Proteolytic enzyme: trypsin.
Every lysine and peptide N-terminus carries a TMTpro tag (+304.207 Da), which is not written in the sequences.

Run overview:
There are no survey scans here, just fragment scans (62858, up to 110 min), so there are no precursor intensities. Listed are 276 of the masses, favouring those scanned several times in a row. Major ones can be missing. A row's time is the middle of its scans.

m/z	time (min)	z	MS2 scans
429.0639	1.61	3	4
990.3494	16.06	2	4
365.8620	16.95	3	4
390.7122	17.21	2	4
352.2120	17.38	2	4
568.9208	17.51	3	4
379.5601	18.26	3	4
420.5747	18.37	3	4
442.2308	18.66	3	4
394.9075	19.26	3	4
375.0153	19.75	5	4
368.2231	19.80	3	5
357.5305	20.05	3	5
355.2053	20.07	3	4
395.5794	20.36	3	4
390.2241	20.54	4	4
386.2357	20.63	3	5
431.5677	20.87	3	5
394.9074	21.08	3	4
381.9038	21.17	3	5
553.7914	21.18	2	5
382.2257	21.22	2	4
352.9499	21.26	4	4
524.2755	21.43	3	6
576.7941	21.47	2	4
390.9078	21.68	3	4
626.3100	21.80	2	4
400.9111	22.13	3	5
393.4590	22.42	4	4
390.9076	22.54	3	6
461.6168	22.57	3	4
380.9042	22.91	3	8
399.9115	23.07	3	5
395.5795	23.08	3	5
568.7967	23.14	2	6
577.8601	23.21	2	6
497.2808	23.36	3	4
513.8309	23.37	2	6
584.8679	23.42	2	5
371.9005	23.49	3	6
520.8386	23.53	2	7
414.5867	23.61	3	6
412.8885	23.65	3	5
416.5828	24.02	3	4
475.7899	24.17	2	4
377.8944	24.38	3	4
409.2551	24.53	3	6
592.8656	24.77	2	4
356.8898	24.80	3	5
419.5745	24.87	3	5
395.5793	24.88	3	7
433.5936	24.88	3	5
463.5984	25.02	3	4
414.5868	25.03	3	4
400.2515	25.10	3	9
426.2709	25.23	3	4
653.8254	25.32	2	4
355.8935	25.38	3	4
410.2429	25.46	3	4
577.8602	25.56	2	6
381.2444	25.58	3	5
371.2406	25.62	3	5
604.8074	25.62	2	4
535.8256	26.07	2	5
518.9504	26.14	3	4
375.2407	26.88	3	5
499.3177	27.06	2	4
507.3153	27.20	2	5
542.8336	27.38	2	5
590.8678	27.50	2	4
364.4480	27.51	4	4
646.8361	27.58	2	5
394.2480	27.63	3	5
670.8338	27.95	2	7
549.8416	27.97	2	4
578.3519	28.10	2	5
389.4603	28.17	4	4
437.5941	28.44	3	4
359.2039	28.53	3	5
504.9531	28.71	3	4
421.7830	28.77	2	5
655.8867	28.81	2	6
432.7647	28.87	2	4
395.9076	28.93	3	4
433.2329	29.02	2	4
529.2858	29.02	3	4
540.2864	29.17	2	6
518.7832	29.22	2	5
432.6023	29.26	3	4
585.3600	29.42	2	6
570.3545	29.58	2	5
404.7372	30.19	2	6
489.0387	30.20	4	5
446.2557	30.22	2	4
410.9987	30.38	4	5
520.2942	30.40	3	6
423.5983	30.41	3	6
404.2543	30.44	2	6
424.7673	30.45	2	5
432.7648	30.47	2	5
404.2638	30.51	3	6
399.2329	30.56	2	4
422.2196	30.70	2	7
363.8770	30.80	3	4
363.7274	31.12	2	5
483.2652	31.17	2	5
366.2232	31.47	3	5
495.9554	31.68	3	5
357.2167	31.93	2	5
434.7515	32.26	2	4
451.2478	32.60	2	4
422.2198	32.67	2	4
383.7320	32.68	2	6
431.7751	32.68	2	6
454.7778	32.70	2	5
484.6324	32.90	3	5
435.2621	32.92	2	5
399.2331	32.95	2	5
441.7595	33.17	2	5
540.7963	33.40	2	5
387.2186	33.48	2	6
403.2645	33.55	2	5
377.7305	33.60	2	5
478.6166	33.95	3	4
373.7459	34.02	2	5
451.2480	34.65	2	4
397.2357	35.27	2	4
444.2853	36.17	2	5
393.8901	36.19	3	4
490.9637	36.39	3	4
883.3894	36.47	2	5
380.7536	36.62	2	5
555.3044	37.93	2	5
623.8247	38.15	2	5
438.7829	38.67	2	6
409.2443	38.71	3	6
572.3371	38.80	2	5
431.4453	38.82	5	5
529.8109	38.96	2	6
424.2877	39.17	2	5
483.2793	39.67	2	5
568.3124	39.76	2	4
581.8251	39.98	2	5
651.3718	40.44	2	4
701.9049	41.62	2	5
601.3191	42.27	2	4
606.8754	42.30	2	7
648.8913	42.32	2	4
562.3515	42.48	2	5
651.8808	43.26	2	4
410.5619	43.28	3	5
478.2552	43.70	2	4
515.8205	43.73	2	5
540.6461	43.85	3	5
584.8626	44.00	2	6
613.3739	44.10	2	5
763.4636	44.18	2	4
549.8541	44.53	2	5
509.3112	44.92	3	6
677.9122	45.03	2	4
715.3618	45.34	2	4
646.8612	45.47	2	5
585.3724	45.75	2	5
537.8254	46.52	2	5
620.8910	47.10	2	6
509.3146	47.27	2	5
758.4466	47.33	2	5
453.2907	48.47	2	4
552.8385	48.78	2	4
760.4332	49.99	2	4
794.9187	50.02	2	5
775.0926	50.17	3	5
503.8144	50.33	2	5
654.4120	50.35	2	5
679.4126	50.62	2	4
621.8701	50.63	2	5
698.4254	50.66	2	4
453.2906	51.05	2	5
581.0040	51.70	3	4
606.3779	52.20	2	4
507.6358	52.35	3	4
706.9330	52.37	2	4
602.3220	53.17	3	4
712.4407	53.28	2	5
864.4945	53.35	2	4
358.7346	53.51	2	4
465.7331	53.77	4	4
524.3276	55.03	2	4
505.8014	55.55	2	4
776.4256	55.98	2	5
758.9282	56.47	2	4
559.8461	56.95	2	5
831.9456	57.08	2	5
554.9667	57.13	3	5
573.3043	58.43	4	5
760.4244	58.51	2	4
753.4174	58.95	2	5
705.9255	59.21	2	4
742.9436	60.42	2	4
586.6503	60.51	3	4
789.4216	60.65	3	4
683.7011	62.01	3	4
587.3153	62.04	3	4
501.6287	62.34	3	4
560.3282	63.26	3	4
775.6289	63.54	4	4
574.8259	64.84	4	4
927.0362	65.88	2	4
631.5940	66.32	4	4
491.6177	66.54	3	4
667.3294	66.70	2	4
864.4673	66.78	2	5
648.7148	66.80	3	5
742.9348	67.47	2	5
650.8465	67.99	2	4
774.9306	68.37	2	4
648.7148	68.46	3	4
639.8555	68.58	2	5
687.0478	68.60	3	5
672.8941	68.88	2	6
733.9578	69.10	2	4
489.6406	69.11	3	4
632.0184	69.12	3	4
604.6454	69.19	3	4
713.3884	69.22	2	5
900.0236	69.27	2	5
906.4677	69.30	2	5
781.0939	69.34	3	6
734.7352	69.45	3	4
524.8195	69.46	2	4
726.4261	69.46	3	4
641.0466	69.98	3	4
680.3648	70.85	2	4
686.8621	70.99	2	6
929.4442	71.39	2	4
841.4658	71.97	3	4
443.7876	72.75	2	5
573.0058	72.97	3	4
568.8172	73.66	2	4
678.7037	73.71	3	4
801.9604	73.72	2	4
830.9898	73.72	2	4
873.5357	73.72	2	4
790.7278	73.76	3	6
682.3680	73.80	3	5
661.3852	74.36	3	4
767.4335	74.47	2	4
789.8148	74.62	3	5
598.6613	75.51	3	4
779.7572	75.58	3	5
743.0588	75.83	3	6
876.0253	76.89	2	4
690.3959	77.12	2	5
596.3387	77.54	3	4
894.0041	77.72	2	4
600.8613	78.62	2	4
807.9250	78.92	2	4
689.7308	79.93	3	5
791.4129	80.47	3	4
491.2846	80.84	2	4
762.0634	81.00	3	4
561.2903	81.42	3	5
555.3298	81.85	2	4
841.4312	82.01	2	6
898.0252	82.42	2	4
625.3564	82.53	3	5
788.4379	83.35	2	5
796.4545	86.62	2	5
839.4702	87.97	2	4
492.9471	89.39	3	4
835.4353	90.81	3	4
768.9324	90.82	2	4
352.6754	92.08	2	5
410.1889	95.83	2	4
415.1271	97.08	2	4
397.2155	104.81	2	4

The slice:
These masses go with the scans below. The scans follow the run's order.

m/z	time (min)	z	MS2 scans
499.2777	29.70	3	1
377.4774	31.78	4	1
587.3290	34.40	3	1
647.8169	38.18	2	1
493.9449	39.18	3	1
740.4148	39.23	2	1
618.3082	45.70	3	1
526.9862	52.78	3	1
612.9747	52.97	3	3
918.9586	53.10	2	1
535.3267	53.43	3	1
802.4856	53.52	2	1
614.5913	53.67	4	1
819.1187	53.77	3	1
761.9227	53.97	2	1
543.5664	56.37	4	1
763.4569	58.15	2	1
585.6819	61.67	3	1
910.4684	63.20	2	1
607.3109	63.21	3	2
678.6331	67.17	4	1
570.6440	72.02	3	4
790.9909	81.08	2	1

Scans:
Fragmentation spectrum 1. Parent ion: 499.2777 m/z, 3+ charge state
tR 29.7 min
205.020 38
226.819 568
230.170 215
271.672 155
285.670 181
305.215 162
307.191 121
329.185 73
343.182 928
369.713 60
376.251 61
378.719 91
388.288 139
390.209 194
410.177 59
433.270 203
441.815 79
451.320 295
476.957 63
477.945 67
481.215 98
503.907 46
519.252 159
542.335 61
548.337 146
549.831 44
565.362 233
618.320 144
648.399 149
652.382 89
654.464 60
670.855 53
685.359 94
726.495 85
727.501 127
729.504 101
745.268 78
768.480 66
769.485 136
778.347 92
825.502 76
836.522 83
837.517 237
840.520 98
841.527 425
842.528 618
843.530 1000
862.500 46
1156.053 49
Proposed peptides:
- AGHDVM(ox)NK (0.99)
Peak assignments: b4++ (343.182), y1 (451.320), y2 (565.362), b2 (433.270), b3++ (285.670), cleaved tag (305.215), y3-CH4SO (648.399), y2-NH3 (548.337), b4 (685.359), precursor-CH4SO+++ (477.945), a3 (542.335), b1 (376.251), y5-CH4SO (862.500)

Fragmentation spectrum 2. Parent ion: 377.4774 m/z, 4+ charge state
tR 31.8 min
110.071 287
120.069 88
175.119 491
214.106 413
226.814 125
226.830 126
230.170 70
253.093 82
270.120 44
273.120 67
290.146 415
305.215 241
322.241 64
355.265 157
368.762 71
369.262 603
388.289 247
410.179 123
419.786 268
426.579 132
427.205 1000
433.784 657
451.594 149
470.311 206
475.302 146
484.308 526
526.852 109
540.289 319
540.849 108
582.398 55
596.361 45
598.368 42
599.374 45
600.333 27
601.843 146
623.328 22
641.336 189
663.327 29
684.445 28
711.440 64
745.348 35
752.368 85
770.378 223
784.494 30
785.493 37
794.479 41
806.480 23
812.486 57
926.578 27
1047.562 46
Proposed peptides:
- KETLHDR (0.99)
Peak assignments: y3 (427.205), b2++ (433.784), b1++ (369.262), b3++ (484.308), y1 (175.119), y2 (290.146), y3++ (214.106), y4 (540.289), imm. H (110.071), cleaved tag (305.215), y6 (770.378), y5 (641.336), b3-H2O++ (475.302), y3-NH3 (410.179), b4++ (540.849), y6-H2O (752.368), int(HD) (253.093), y2-NH3 (273.120), y5-H2O (623.328)

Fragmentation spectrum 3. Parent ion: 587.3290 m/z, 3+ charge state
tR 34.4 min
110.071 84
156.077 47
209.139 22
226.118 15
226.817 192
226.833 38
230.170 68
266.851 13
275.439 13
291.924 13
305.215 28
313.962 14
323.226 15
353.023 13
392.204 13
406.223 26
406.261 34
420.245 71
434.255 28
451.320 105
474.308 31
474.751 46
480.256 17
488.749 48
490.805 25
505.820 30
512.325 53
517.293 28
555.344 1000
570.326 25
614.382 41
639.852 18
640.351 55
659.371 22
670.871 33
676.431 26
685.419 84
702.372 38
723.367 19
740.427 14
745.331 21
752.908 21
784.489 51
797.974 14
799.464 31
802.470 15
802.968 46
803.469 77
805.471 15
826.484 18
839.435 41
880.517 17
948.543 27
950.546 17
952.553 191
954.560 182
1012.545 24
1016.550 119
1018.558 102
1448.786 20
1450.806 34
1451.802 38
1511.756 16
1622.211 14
Proposed peptides:
- DPQGHHVAYK (0.99)
Peak assignments: y1 (451.320), y3 (685.419), imm. H (110.071), b1 (420.245), y4 (784.489), b6++ (488.749), y2 (614.382), b5 (839.435), b4 (702.372), y9++ (670.871), cleaved tag (305.215), b2 (517.293)

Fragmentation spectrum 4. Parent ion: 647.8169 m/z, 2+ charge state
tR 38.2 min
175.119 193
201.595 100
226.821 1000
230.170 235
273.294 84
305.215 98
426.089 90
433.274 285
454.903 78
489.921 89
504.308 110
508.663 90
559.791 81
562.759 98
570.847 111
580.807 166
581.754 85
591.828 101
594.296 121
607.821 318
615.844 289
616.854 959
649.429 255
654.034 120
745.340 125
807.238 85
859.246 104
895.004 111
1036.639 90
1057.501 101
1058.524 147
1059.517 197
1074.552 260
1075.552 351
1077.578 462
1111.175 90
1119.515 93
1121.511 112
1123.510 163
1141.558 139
Proposed peptides: no peptide assigned

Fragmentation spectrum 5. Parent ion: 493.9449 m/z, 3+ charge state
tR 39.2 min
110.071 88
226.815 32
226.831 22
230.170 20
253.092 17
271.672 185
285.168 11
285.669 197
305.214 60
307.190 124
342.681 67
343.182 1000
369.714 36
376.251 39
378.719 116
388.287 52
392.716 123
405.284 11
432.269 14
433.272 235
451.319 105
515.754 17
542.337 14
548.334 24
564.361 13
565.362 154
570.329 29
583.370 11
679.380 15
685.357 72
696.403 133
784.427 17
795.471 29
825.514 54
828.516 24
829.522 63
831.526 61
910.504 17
Against scan 1, the neutral mass is about 16.00 Da lighter. Shared peaks include that scan's b1, b2, b3++, b4, b4++, y1 and y2.
Proposed peptides:
- AGHDVMNK (0.99)
Peak assignments: b4++ (343.182), b2 (433.272), b3++ (285.669), y2 (565.362), y3 (696.403), b5++ (392.716), y1 (451.319), imm. H (110.071), b4 (685.357), cleaved tag (305.214), b1 (376.251), b3 (570.329), y4 (795.471), y2-NH3 (548.334), int(HD) (253.092), b5 (784.427), y5 (910.504), y3-NH3 (679.380), a3 (542.337)

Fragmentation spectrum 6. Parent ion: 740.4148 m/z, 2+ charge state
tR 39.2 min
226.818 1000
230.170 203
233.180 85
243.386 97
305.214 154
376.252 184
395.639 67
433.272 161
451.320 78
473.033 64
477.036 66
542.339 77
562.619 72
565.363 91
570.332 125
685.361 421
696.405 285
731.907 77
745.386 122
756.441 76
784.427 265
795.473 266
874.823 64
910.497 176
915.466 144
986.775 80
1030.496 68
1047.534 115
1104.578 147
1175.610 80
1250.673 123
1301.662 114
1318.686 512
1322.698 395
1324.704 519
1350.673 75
The same neutral mass as scan 5, at another charge and at about the same time. The peaks in common include scan 5's b3, b4, b5, y1, y2, y3, y4 and y5.
Proposed peptides:
- AGHDVMNK (0.99)
Peak assignments: b4 (685.361), y3 (696.405), y4 (795.473), b5 (784.427), b1 (376.252), y5 (910.497), b2 (433.272), cleaved tag (305.214), y7 (1104.578), b6 (915.466), b3 (570.332), y2 (565.363), y1 (451.320), precursor-NH3++ (731.907), a3 (542.339)

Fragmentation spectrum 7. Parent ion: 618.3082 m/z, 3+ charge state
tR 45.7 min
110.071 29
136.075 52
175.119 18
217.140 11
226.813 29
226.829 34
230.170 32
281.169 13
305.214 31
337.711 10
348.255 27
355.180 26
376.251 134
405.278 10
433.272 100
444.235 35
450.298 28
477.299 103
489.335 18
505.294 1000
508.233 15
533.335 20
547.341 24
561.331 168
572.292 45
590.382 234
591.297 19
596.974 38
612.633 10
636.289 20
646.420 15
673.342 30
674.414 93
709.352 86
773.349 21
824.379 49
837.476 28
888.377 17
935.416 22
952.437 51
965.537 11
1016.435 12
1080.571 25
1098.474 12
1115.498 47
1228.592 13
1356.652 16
Proposed peptides:
- QQLYQDHQWM(ox)R (0.99)
Peak assignments: b2 (561.331), b1 (433.272), b3 (674.414), y5-CH4SO (709.352), imm. Y (136.075), y7-CH4SO (952.437), y6-CH4SO (824.379), y8-CH4SO (1115.498), y4-CH4SO (572.292), precursor-CH4SO+++ (596.974), y3-CH4SO (444.235), cleaved tag (305.214), b8++ (673.342), imm. H (110.071), b4 (837.476), b6 (1080.571), y5 (773.349), y4 (636.289), a2 (533.335), y1 (175.119), y6 (888.377), a3 (646.420), y3 (508.233), y9-CH4SO (1228.592), y7 (1016.435), b5 (965.537), precursor-NH3+++ (612.633), a1 (405.278)

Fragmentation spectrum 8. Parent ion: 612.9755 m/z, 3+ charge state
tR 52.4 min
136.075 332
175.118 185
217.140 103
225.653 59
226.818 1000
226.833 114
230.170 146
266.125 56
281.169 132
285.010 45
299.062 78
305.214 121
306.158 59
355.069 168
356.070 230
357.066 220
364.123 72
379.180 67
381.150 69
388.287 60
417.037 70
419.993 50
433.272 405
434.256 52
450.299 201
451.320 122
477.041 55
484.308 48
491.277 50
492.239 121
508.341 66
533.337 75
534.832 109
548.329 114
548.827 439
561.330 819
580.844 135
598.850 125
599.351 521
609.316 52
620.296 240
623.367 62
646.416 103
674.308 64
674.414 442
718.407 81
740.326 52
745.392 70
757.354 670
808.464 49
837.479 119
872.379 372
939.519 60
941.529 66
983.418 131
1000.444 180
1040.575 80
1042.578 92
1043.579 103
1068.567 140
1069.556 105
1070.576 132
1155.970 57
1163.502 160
Compared with scan 7, this peptide measures about 16.00 Da lighter. The peaks in common include that scan's b1, b2, b3, b4 and y1. Moved by the same mass: scan 7's y3 to 492.239, y4 to 620.296, y5 to 757.354, y6 to 872.379, y7 to 1000.444.
Proposed peptides:
- QQLYQDHQWMR (0.99)
Peak assignments: b2 (561.330), y5 (757.354), b3 (674.414), b1 (433.272), y6 (872.379), imm. Y (136.075), y4 (620.296), y1 (175.118), y7 (1000.444), y8 (1163.502), y7-NH3 (983.418), cleaved tag (305.214), y3 (492.239), b4 (837.479), a3 (646.416), a2 (533.337), int(QDH) (381.150), y5++ (379.180), y2 (306.158), int(HQ) (266.125), b7++ (609.316), y5-NH3 (740.326)

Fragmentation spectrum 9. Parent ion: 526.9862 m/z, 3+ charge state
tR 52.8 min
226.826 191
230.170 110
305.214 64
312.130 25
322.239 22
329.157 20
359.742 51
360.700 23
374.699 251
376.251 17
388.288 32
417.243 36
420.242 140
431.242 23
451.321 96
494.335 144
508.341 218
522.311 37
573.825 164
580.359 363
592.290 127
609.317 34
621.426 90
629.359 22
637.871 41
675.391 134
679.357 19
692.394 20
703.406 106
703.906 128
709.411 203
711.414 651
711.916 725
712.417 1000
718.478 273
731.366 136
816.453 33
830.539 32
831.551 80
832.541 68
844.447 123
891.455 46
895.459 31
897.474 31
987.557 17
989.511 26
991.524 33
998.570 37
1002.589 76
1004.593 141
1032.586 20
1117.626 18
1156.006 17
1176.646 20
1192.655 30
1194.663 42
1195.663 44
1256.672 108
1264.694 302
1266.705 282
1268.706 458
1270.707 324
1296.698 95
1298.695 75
Proposed peptides:
- DGDRLPIGK (0.99)
Peak assignments: y8++ (580.359), y4 (718.478), b4++ (374.699), y2 (508.341), y6++ (494.335), b1 (420.242), b4-NH3 (731.366), b3 (592.290), b5-NH3 (844.447), y1 (451.321), y3 (621.426), cleaved tag (305.214), y4++ (359.742), b5++ (431.242), int(GDR) (329.157)

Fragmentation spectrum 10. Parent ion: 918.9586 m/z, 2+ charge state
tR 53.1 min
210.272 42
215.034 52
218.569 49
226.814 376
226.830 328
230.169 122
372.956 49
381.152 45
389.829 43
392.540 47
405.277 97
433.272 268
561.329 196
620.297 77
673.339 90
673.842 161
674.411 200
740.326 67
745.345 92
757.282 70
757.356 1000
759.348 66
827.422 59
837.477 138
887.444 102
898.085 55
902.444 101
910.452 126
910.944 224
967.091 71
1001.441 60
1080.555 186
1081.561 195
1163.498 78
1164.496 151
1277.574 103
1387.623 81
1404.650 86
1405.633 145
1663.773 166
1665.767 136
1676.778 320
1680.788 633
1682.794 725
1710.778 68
Same neutral mass as scan 8, at another charge. The peaks in common include scan 8's b1, b2, b3, b4, y4, y5 and y8.
Proposed peptides:
- QQLYQDHQWMR (0.99)
Peak assignments: y5 (757.356), b1 (433.272), b3 (674.411), b2 (561.329), b6 isotope (1081.561), b6 (1080.555), b4 (837.477), precursor-NH3++ (910.452), a1 (405.277), b8++ (673.339), y10 (1404.650), y10-NH3 (1387.623), y8 (1163.498), y4 (620.297), y5-NH3 (740.326), int(QDH) (381.152)

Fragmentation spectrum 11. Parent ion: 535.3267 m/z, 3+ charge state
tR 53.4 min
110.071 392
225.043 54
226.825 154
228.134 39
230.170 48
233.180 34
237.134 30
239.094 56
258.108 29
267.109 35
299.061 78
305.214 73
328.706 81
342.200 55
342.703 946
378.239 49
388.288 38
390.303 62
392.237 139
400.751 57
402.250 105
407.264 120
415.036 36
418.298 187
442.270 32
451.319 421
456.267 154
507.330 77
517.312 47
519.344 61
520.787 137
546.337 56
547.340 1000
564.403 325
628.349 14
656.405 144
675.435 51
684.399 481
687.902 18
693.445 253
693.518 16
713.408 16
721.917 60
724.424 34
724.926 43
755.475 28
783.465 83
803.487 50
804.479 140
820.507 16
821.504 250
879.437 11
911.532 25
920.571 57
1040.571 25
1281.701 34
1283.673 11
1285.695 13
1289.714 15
Proposed peptides:
- IEHVQELK (0.99)
Peak assignments: b2 (547.340), b3++ (342.703), b3 (684.399), y1 (451.319), imm. H (110.071), y2 (564.403), y3 (693.445), y4 (821.504), b1 (418.298), b5++ (456.267), a3 (656.405), y4-NH3 (804.479), b4++ (392.237), b6++ (520.787), y4-H2O++ (402.250), b4 (783.465), cleaved tag (305.214), a1 (390.303), a2 (519.344), y5 (920.571), y3-H2O (675.435), y4-H2O (803.487), int(VQ) (228.134), int(EH) (267.109), int(HV) (237.134), int(QE) (258.108), a4 (755.475), b5 (911.532), b6 (1040.571)

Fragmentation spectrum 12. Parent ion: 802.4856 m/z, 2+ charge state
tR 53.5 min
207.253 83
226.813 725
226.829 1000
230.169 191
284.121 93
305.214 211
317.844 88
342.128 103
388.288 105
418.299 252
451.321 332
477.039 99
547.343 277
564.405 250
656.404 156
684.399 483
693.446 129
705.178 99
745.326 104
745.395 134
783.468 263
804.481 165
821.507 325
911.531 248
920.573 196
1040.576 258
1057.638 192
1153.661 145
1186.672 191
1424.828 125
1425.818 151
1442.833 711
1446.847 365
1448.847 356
The same neutral mass as scan 11, at another charge and at about the same time. Shared peaks include scan 11's b4, b5, b6, y1, y2, y3, y4 and y5.
Proposed peptides:
- IEHVQELK (0.99)
Peak assignments: b3 (684.399), y1 (451.321), y4 (821.507), b2 (547.343), b4 (783.468), b6 (1040.576), b1 (418.299), y2 (564.405), b5 (911.531), cleaved tag (305.214), y5 (920.573), y6 (1057.638), y7 (1186.672), y4-NH3 (804.481), a3 (656.404), b7 (1153.661), y3 (693.446)

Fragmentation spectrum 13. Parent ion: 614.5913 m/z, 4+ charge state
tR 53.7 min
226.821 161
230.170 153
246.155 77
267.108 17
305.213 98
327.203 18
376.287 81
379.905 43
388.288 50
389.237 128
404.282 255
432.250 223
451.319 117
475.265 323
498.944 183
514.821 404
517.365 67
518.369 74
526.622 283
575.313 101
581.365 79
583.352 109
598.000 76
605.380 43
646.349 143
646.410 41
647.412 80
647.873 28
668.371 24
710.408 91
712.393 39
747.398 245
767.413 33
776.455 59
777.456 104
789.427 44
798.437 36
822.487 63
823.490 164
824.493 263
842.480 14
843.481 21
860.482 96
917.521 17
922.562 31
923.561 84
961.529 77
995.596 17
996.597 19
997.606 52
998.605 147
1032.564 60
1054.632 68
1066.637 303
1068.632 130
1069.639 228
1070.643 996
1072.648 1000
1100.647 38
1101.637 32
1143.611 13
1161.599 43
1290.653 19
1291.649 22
Proposed peptides:
- GYAKHEEATLTAVTEAR (0.99)
Peak assignments: b4++ (514.821), b7+++ (475.265), y7 (747.398), b6+++ (432.250), b8+++ (498.944), y6 (646.349), b5+++ (389.237), b5++ (583.352), y5 (575.313), cleaved tag (305.213), y8 (860.482), y2 (246.155), y9 (961.529), y10 (1032.564), b9-H2O++ (789.427), y11 (1161.599), b7++ (712.393), b9++ (798.437), b6++ (647.873), y12 isotope (1291.649), y12 (1290.653)

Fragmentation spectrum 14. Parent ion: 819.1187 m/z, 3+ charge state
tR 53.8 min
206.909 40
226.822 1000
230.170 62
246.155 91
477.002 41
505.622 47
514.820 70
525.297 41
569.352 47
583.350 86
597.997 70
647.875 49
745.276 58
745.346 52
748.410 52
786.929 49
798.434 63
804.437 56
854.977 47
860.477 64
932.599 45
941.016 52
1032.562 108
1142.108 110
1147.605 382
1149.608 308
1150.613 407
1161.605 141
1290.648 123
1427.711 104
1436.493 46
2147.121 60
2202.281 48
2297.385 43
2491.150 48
Same neutral mass as scan 13, at another charge and at about the same time. The peaks in common include scan 13's b5++, b6++, b9++, y2, y8, y10, y11 and y12.
Proposed peptides:
- GYAKHEEATLTAVTEAR (0.99)
Peak assignments: y11 (1161.605), y12 (1290.648), y10 (1032.562), y13 (1427.711), y2 (246.155), b5++ (583.350), b4++ (514.820), y8 (860.477), b9++ (798.434), b12++ (941.016), b6++ (647.875), b10++ (854.977), b2 (525.297)

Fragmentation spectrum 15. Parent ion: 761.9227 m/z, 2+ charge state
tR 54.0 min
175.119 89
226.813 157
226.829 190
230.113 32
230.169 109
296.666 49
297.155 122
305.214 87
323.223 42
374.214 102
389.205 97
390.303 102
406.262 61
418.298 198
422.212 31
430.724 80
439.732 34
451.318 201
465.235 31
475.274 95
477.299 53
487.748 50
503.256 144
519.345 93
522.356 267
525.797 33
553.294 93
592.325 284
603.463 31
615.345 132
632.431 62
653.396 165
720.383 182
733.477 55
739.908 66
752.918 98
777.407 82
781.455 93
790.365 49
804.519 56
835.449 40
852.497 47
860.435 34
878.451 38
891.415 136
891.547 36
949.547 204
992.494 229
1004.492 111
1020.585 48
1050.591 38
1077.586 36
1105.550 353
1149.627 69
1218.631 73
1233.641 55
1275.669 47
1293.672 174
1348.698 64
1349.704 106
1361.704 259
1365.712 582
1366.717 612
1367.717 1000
Proposed peptides:
- LTLTASEEQAR (0.99)
Peak assignments: y10 (1105.550), b1 (418.298), y4 (503.256), y8 (891.415), y9 (1004.492), a1 (390.303), y3 (374.214), precursor-H2O++ (752.918), b2 (519.345), y1 (175.119), cleaved tag (305.214), b8 (1149.627), b3 (632.431), b5 (804.519), b4 (733.477), y7 (790.365), b7 (1020.585), b6 (891.547)
Probably co-isolated: TADQGTNIQTPAQMAK, charge 3, m/z 761.75; its peaks: y1 (451.318), b2 (477.299), y2 (522.356), b3 (592.325), y3 (653.396), b4 (720.383), b5 (777.407), y4 (781.455), y5 (852.497), b6 (878.451), y6 (949.547), b7 (992.494), y7 (1050.591), b9 (1233.641)

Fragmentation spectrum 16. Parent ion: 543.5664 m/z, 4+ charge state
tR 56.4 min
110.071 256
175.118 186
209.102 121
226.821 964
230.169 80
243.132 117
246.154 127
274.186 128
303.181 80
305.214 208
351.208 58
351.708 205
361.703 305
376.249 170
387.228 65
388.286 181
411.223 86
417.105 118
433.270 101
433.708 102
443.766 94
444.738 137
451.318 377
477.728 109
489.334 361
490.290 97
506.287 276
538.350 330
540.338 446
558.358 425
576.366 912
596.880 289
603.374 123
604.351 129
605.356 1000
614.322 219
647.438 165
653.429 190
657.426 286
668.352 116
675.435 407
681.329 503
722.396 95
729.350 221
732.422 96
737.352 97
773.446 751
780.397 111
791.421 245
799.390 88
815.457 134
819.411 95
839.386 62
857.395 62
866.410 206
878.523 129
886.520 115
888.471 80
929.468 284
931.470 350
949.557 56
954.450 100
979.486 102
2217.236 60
Proposed peptides:
- QVDKILHDNPEVR (0.99)
Peak assignments: b4++ (540.338), b5++ (596.880), imm. H (110.071), y6 (729.350), y5 (614.322), cleaved tag (305.214), y7 (866.410), y1 (175.118), y2 (274.186), y7++ (433.708), y8 (979.486), b1 (433.270)

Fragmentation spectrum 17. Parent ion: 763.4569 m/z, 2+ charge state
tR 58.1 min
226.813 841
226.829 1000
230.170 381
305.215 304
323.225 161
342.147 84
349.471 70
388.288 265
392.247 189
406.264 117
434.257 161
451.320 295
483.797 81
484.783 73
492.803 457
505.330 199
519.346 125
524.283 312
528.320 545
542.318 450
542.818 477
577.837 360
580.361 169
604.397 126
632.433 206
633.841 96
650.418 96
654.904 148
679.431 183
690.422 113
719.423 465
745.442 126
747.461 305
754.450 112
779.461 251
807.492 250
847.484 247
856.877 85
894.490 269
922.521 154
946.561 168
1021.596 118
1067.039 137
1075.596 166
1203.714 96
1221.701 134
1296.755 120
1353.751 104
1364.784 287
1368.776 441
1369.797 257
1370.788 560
Proposed peptides:
- SIVDQVEK (0.99)
Peak assignments: b4 (719.423), cleaved tag (305.215), y1 (451.320), y4 (807.492), b5 (847.484), b2 (505.330), b1 (392.247), y3 (679.431), y2 (580.361), b6 (946.561), b7 (1075.596), y5 (922.521), b3 (604.397), y6 (1021.596), precursor-H2O++ (754.450)

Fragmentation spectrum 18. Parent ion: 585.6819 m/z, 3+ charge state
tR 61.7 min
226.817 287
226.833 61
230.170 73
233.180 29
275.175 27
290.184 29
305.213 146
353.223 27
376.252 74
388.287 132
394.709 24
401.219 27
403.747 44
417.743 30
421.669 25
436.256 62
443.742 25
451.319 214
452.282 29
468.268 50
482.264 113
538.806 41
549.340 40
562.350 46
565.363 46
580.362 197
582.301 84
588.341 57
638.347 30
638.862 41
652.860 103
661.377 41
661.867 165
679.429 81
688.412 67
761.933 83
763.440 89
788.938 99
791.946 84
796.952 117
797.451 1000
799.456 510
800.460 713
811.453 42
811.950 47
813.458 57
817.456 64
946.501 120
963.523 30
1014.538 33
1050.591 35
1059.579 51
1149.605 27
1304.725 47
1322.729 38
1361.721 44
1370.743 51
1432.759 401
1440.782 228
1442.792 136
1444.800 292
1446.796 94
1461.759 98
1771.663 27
Proposed peptides:
- MLREELVEK (0.99)
Peak assignments: y1 (451.319), y2 (580.362), cleaved tag (305.213), b5-NH3 (946.501), b5++ (482.264), b8++ (652.860), y3 (679.429), b3-NH3 (688.412), b4-NH3 (817.456), b1 (436.256), b7++ (588.341), b6-NH3 (1059.579), b8 (1304.725), y2-H2O (562.350), b6++ (538.806), b2 (549.340), y6 (1050.591), b4++ (417.743), b5 (963.523), y5-H2O++ (452.282), b3++ (353.223)

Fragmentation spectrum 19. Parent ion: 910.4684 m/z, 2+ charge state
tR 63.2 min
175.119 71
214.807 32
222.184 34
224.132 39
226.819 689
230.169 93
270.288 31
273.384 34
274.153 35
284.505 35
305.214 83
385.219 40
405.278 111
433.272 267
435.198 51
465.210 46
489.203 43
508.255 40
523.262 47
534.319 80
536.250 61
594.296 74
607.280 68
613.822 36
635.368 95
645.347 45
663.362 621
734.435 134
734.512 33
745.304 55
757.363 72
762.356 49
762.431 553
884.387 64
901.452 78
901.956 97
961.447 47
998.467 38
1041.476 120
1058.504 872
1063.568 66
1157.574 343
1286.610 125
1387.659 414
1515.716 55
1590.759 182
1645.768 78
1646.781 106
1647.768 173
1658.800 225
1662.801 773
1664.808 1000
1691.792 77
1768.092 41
Proposed peptides:
- QTEVPGFYAANYR (0.99)
Peak assignments: y9 (1058.504), b3 (663.362), b4 (762.431), y12 (1387.659), y10 (1157.574), b1 (433.272), a4 (734.435), y11 (1286.610), y9-NH3 (1041.476), a1 (405.278), precursor-NH3++ (901.956), a3 (635.368), cleaved tag (305.214), b2 (534.319), precursor-H2O++ (901.452), y5 (594.296), y6 (757.363), y1 (175.119), b7 (1063.568), int(PGFYA) (536.250), y3-NH3 (435.198), y4 (523.262), y8 (961.447), int(PGFY) (465.210), b3-H2O (645.347)

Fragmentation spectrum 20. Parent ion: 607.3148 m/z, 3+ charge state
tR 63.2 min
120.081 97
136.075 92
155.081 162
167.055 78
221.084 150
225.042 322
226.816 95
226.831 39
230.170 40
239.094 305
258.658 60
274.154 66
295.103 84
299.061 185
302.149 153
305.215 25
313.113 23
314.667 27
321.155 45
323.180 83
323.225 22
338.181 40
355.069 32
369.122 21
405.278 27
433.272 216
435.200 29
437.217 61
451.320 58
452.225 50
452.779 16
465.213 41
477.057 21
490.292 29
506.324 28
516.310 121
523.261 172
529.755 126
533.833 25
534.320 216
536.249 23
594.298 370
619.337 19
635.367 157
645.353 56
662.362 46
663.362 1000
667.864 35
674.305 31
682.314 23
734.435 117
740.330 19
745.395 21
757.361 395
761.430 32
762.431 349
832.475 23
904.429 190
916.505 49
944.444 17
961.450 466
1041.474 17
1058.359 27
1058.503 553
Same neutral mass as scan 19, at another charge and at about the same time. Recurring here: that scan's b2, b3, b4, y4, y5, y6, y8 and y9.
Proposed peptides:
- QTEVPGFYAANYR (0.99)
Peak assignments: b3 (663.362), y9 (1058.503), y8 (961.450), y6 (757.361), y5 (594.298), b4 (762.431), b1 (433.272), b2 (534.320), y7 (904.429), y4 (523.261), int(PG) (155.081), a3 (635.367), int(PGF) (302.149), y9++ (529.755), b2-H2O (516.310), a4 (734.435), imm. F (120.081), imm. Y (136.075), b3-H2O (645.353), y3 (452.225), b6 (916.505), y2-NH3 (321.155), int(PGFY) (465.213), y2 (338.181), y3-NH3 (435.200), a2 (506.324), a1 (405.278), cleaved tag (305.215), int(PGFYA) (536.249), y6-NH3 (740.330), y9-NH3 (1041.474)

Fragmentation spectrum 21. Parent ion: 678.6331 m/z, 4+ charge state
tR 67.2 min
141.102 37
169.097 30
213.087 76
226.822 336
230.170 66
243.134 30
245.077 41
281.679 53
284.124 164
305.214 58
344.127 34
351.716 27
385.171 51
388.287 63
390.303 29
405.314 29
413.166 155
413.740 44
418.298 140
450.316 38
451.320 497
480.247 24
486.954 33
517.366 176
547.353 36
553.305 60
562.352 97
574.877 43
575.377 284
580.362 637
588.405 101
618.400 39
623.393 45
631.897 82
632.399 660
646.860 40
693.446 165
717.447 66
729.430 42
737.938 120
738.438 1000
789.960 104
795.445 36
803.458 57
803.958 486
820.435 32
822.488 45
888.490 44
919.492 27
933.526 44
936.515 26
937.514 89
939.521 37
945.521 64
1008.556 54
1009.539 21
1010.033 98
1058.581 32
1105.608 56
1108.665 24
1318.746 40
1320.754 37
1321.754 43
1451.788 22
Proposed peptides:
- LVAEKNPDMPADELEK (0.99)
Peak assignments: b8++ (738.438), b6++ (632.399), y2 (580.362), y1 (451.320), b9++ (803.958), b5++ (575.377), b2 (517.366), y3 (693.446), int(PAD) (284.124), int(PADE) (413.166), b1 (418.298), b3 (588.405), b13++ (1010.033), y2-H2O (562.352), y5 (937.514), int(PD) (213.087), b4 (717.447), b12++ (945.521), y7++ (553.305), cleaved tag (305.214), y7 (1105.608), y6 (1008.556), y2-H2O++ (281.679), b6-H2O++ (623.393), y4 (822.488), b8-H2O++ (729.430), int(DE) (245.077), int(PA-CO) (141.102), int(KN) (547.353), b9-NH3++ (795.445), int(PDM) (344.127), int(PA) (169.097), int(EL) (243.134), a1 (390.303), b12-H2O++ (936.515)

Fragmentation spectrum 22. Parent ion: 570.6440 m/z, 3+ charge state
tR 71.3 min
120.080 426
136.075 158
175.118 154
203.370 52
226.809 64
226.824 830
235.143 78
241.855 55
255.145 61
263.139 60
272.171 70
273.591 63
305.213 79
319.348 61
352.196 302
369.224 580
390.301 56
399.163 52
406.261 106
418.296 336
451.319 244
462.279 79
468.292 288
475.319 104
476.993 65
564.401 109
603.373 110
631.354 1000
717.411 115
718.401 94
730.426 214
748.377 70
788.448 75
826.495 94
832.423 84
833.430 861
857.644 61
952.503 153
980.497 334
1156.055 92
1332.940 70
Proposed peptides:
- LGQDDFVYVPPR (0.99)
Peak assignments: y5 (631.354), b5 (833.430), y3 (369.224), imm. F (120.080), b1 (418.296), b6 (980.497), y3-NH3 (352.196), y4 (468.292), y6 (730.426), imm. Y (136.075), y1 (175.118), a6 (952.503), b3 (603.373), b2 (475.319), b4 (718.401), cleaved tag (305.213), int(VY-CO) (235.143), y2 (272.171), y2-NH3 (255.145), int(VY) (263.139), a1 (390.301)

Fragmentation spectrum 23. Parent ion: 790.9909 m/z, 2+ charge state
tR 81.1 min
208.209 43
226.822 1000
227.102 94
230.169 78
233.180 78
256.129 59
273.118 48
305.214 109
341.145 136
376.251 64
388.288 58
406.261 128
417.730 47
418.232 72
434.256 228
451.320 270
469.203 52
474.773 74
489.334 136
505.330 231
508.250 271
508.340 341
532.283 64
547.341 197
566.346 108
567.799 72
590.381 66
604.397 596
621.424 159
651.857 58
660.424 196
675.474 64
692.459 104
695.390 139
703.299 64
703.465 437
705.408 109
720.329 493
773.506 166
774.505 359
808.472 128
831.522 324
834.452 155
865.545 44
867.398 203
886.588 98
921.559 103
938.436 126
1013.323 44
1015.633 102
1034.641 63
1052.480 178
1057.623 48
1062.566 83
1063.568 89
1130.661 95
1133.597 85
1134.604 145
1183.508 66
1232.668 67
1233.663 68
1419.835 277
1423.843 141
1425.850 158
Proposed peptides:
- EILLLEDK (0.99)
Peak assignments: y1 (451.320), b1 (434.256), b2 (547.341), b3 (660.424), b4 (773.506), y3 (695.390), y4 (808.472), a1 (406.261), cleaved tag (305.214), y2 (566.346), y5 (921.559), b6 (1015.633), b5 (886.588), b7 (1130.661), y6 (1034.641)
Probably co-isolated: AITDELDAVGNTTAAIGK, charge 3, m/z 790.11; its peaks: b2 (489.334), y2 (508.340), b3 (590.381), y3 (621.424), y4 (692.459), b4 (705.408), b5 (834.452), b7 (1062.566), b8 (1133.597), b9 (1232.668)

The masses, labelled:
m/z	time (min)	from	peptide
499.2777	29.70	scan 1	AGHDVM(ox)NK
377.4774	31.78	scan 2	KETLHDR
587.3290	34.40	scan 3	DPQGHHVAYK
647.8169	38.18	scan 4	unassigned
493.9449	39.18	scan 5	AGHDVMNK
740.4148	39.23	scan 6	AGHDVMNK
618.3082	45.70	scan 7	QQLYQDHQWM(ox)R
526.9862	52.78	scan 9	DGDRLPIGK
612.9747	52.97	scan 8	QQLYQDHQWMR
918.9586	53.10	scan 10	QQLYQDHQWMR
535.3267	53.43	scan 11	IEHVQELK
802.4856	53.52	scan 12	IEHVQELK
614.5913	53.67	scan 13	GYAKHEEATLTAVTEAR
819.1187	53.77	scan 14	GYAKHEEATLTAVTEAR
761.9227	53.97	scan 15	LTLTASEEQAR
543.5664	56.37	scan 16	QVDKILHDNPEVR
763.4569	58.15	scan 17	SIVDQVEK
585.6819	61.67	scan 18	MLREELVEK
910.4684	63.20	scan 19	QTEVPGFYAANYR
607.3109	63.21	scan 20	QTEVPGFYAANYR
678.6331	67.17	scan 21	LVAEKNPDMPADELEK
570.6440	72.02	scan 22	LGQDDFVYVPPR
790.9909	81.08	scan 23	EILLLEDK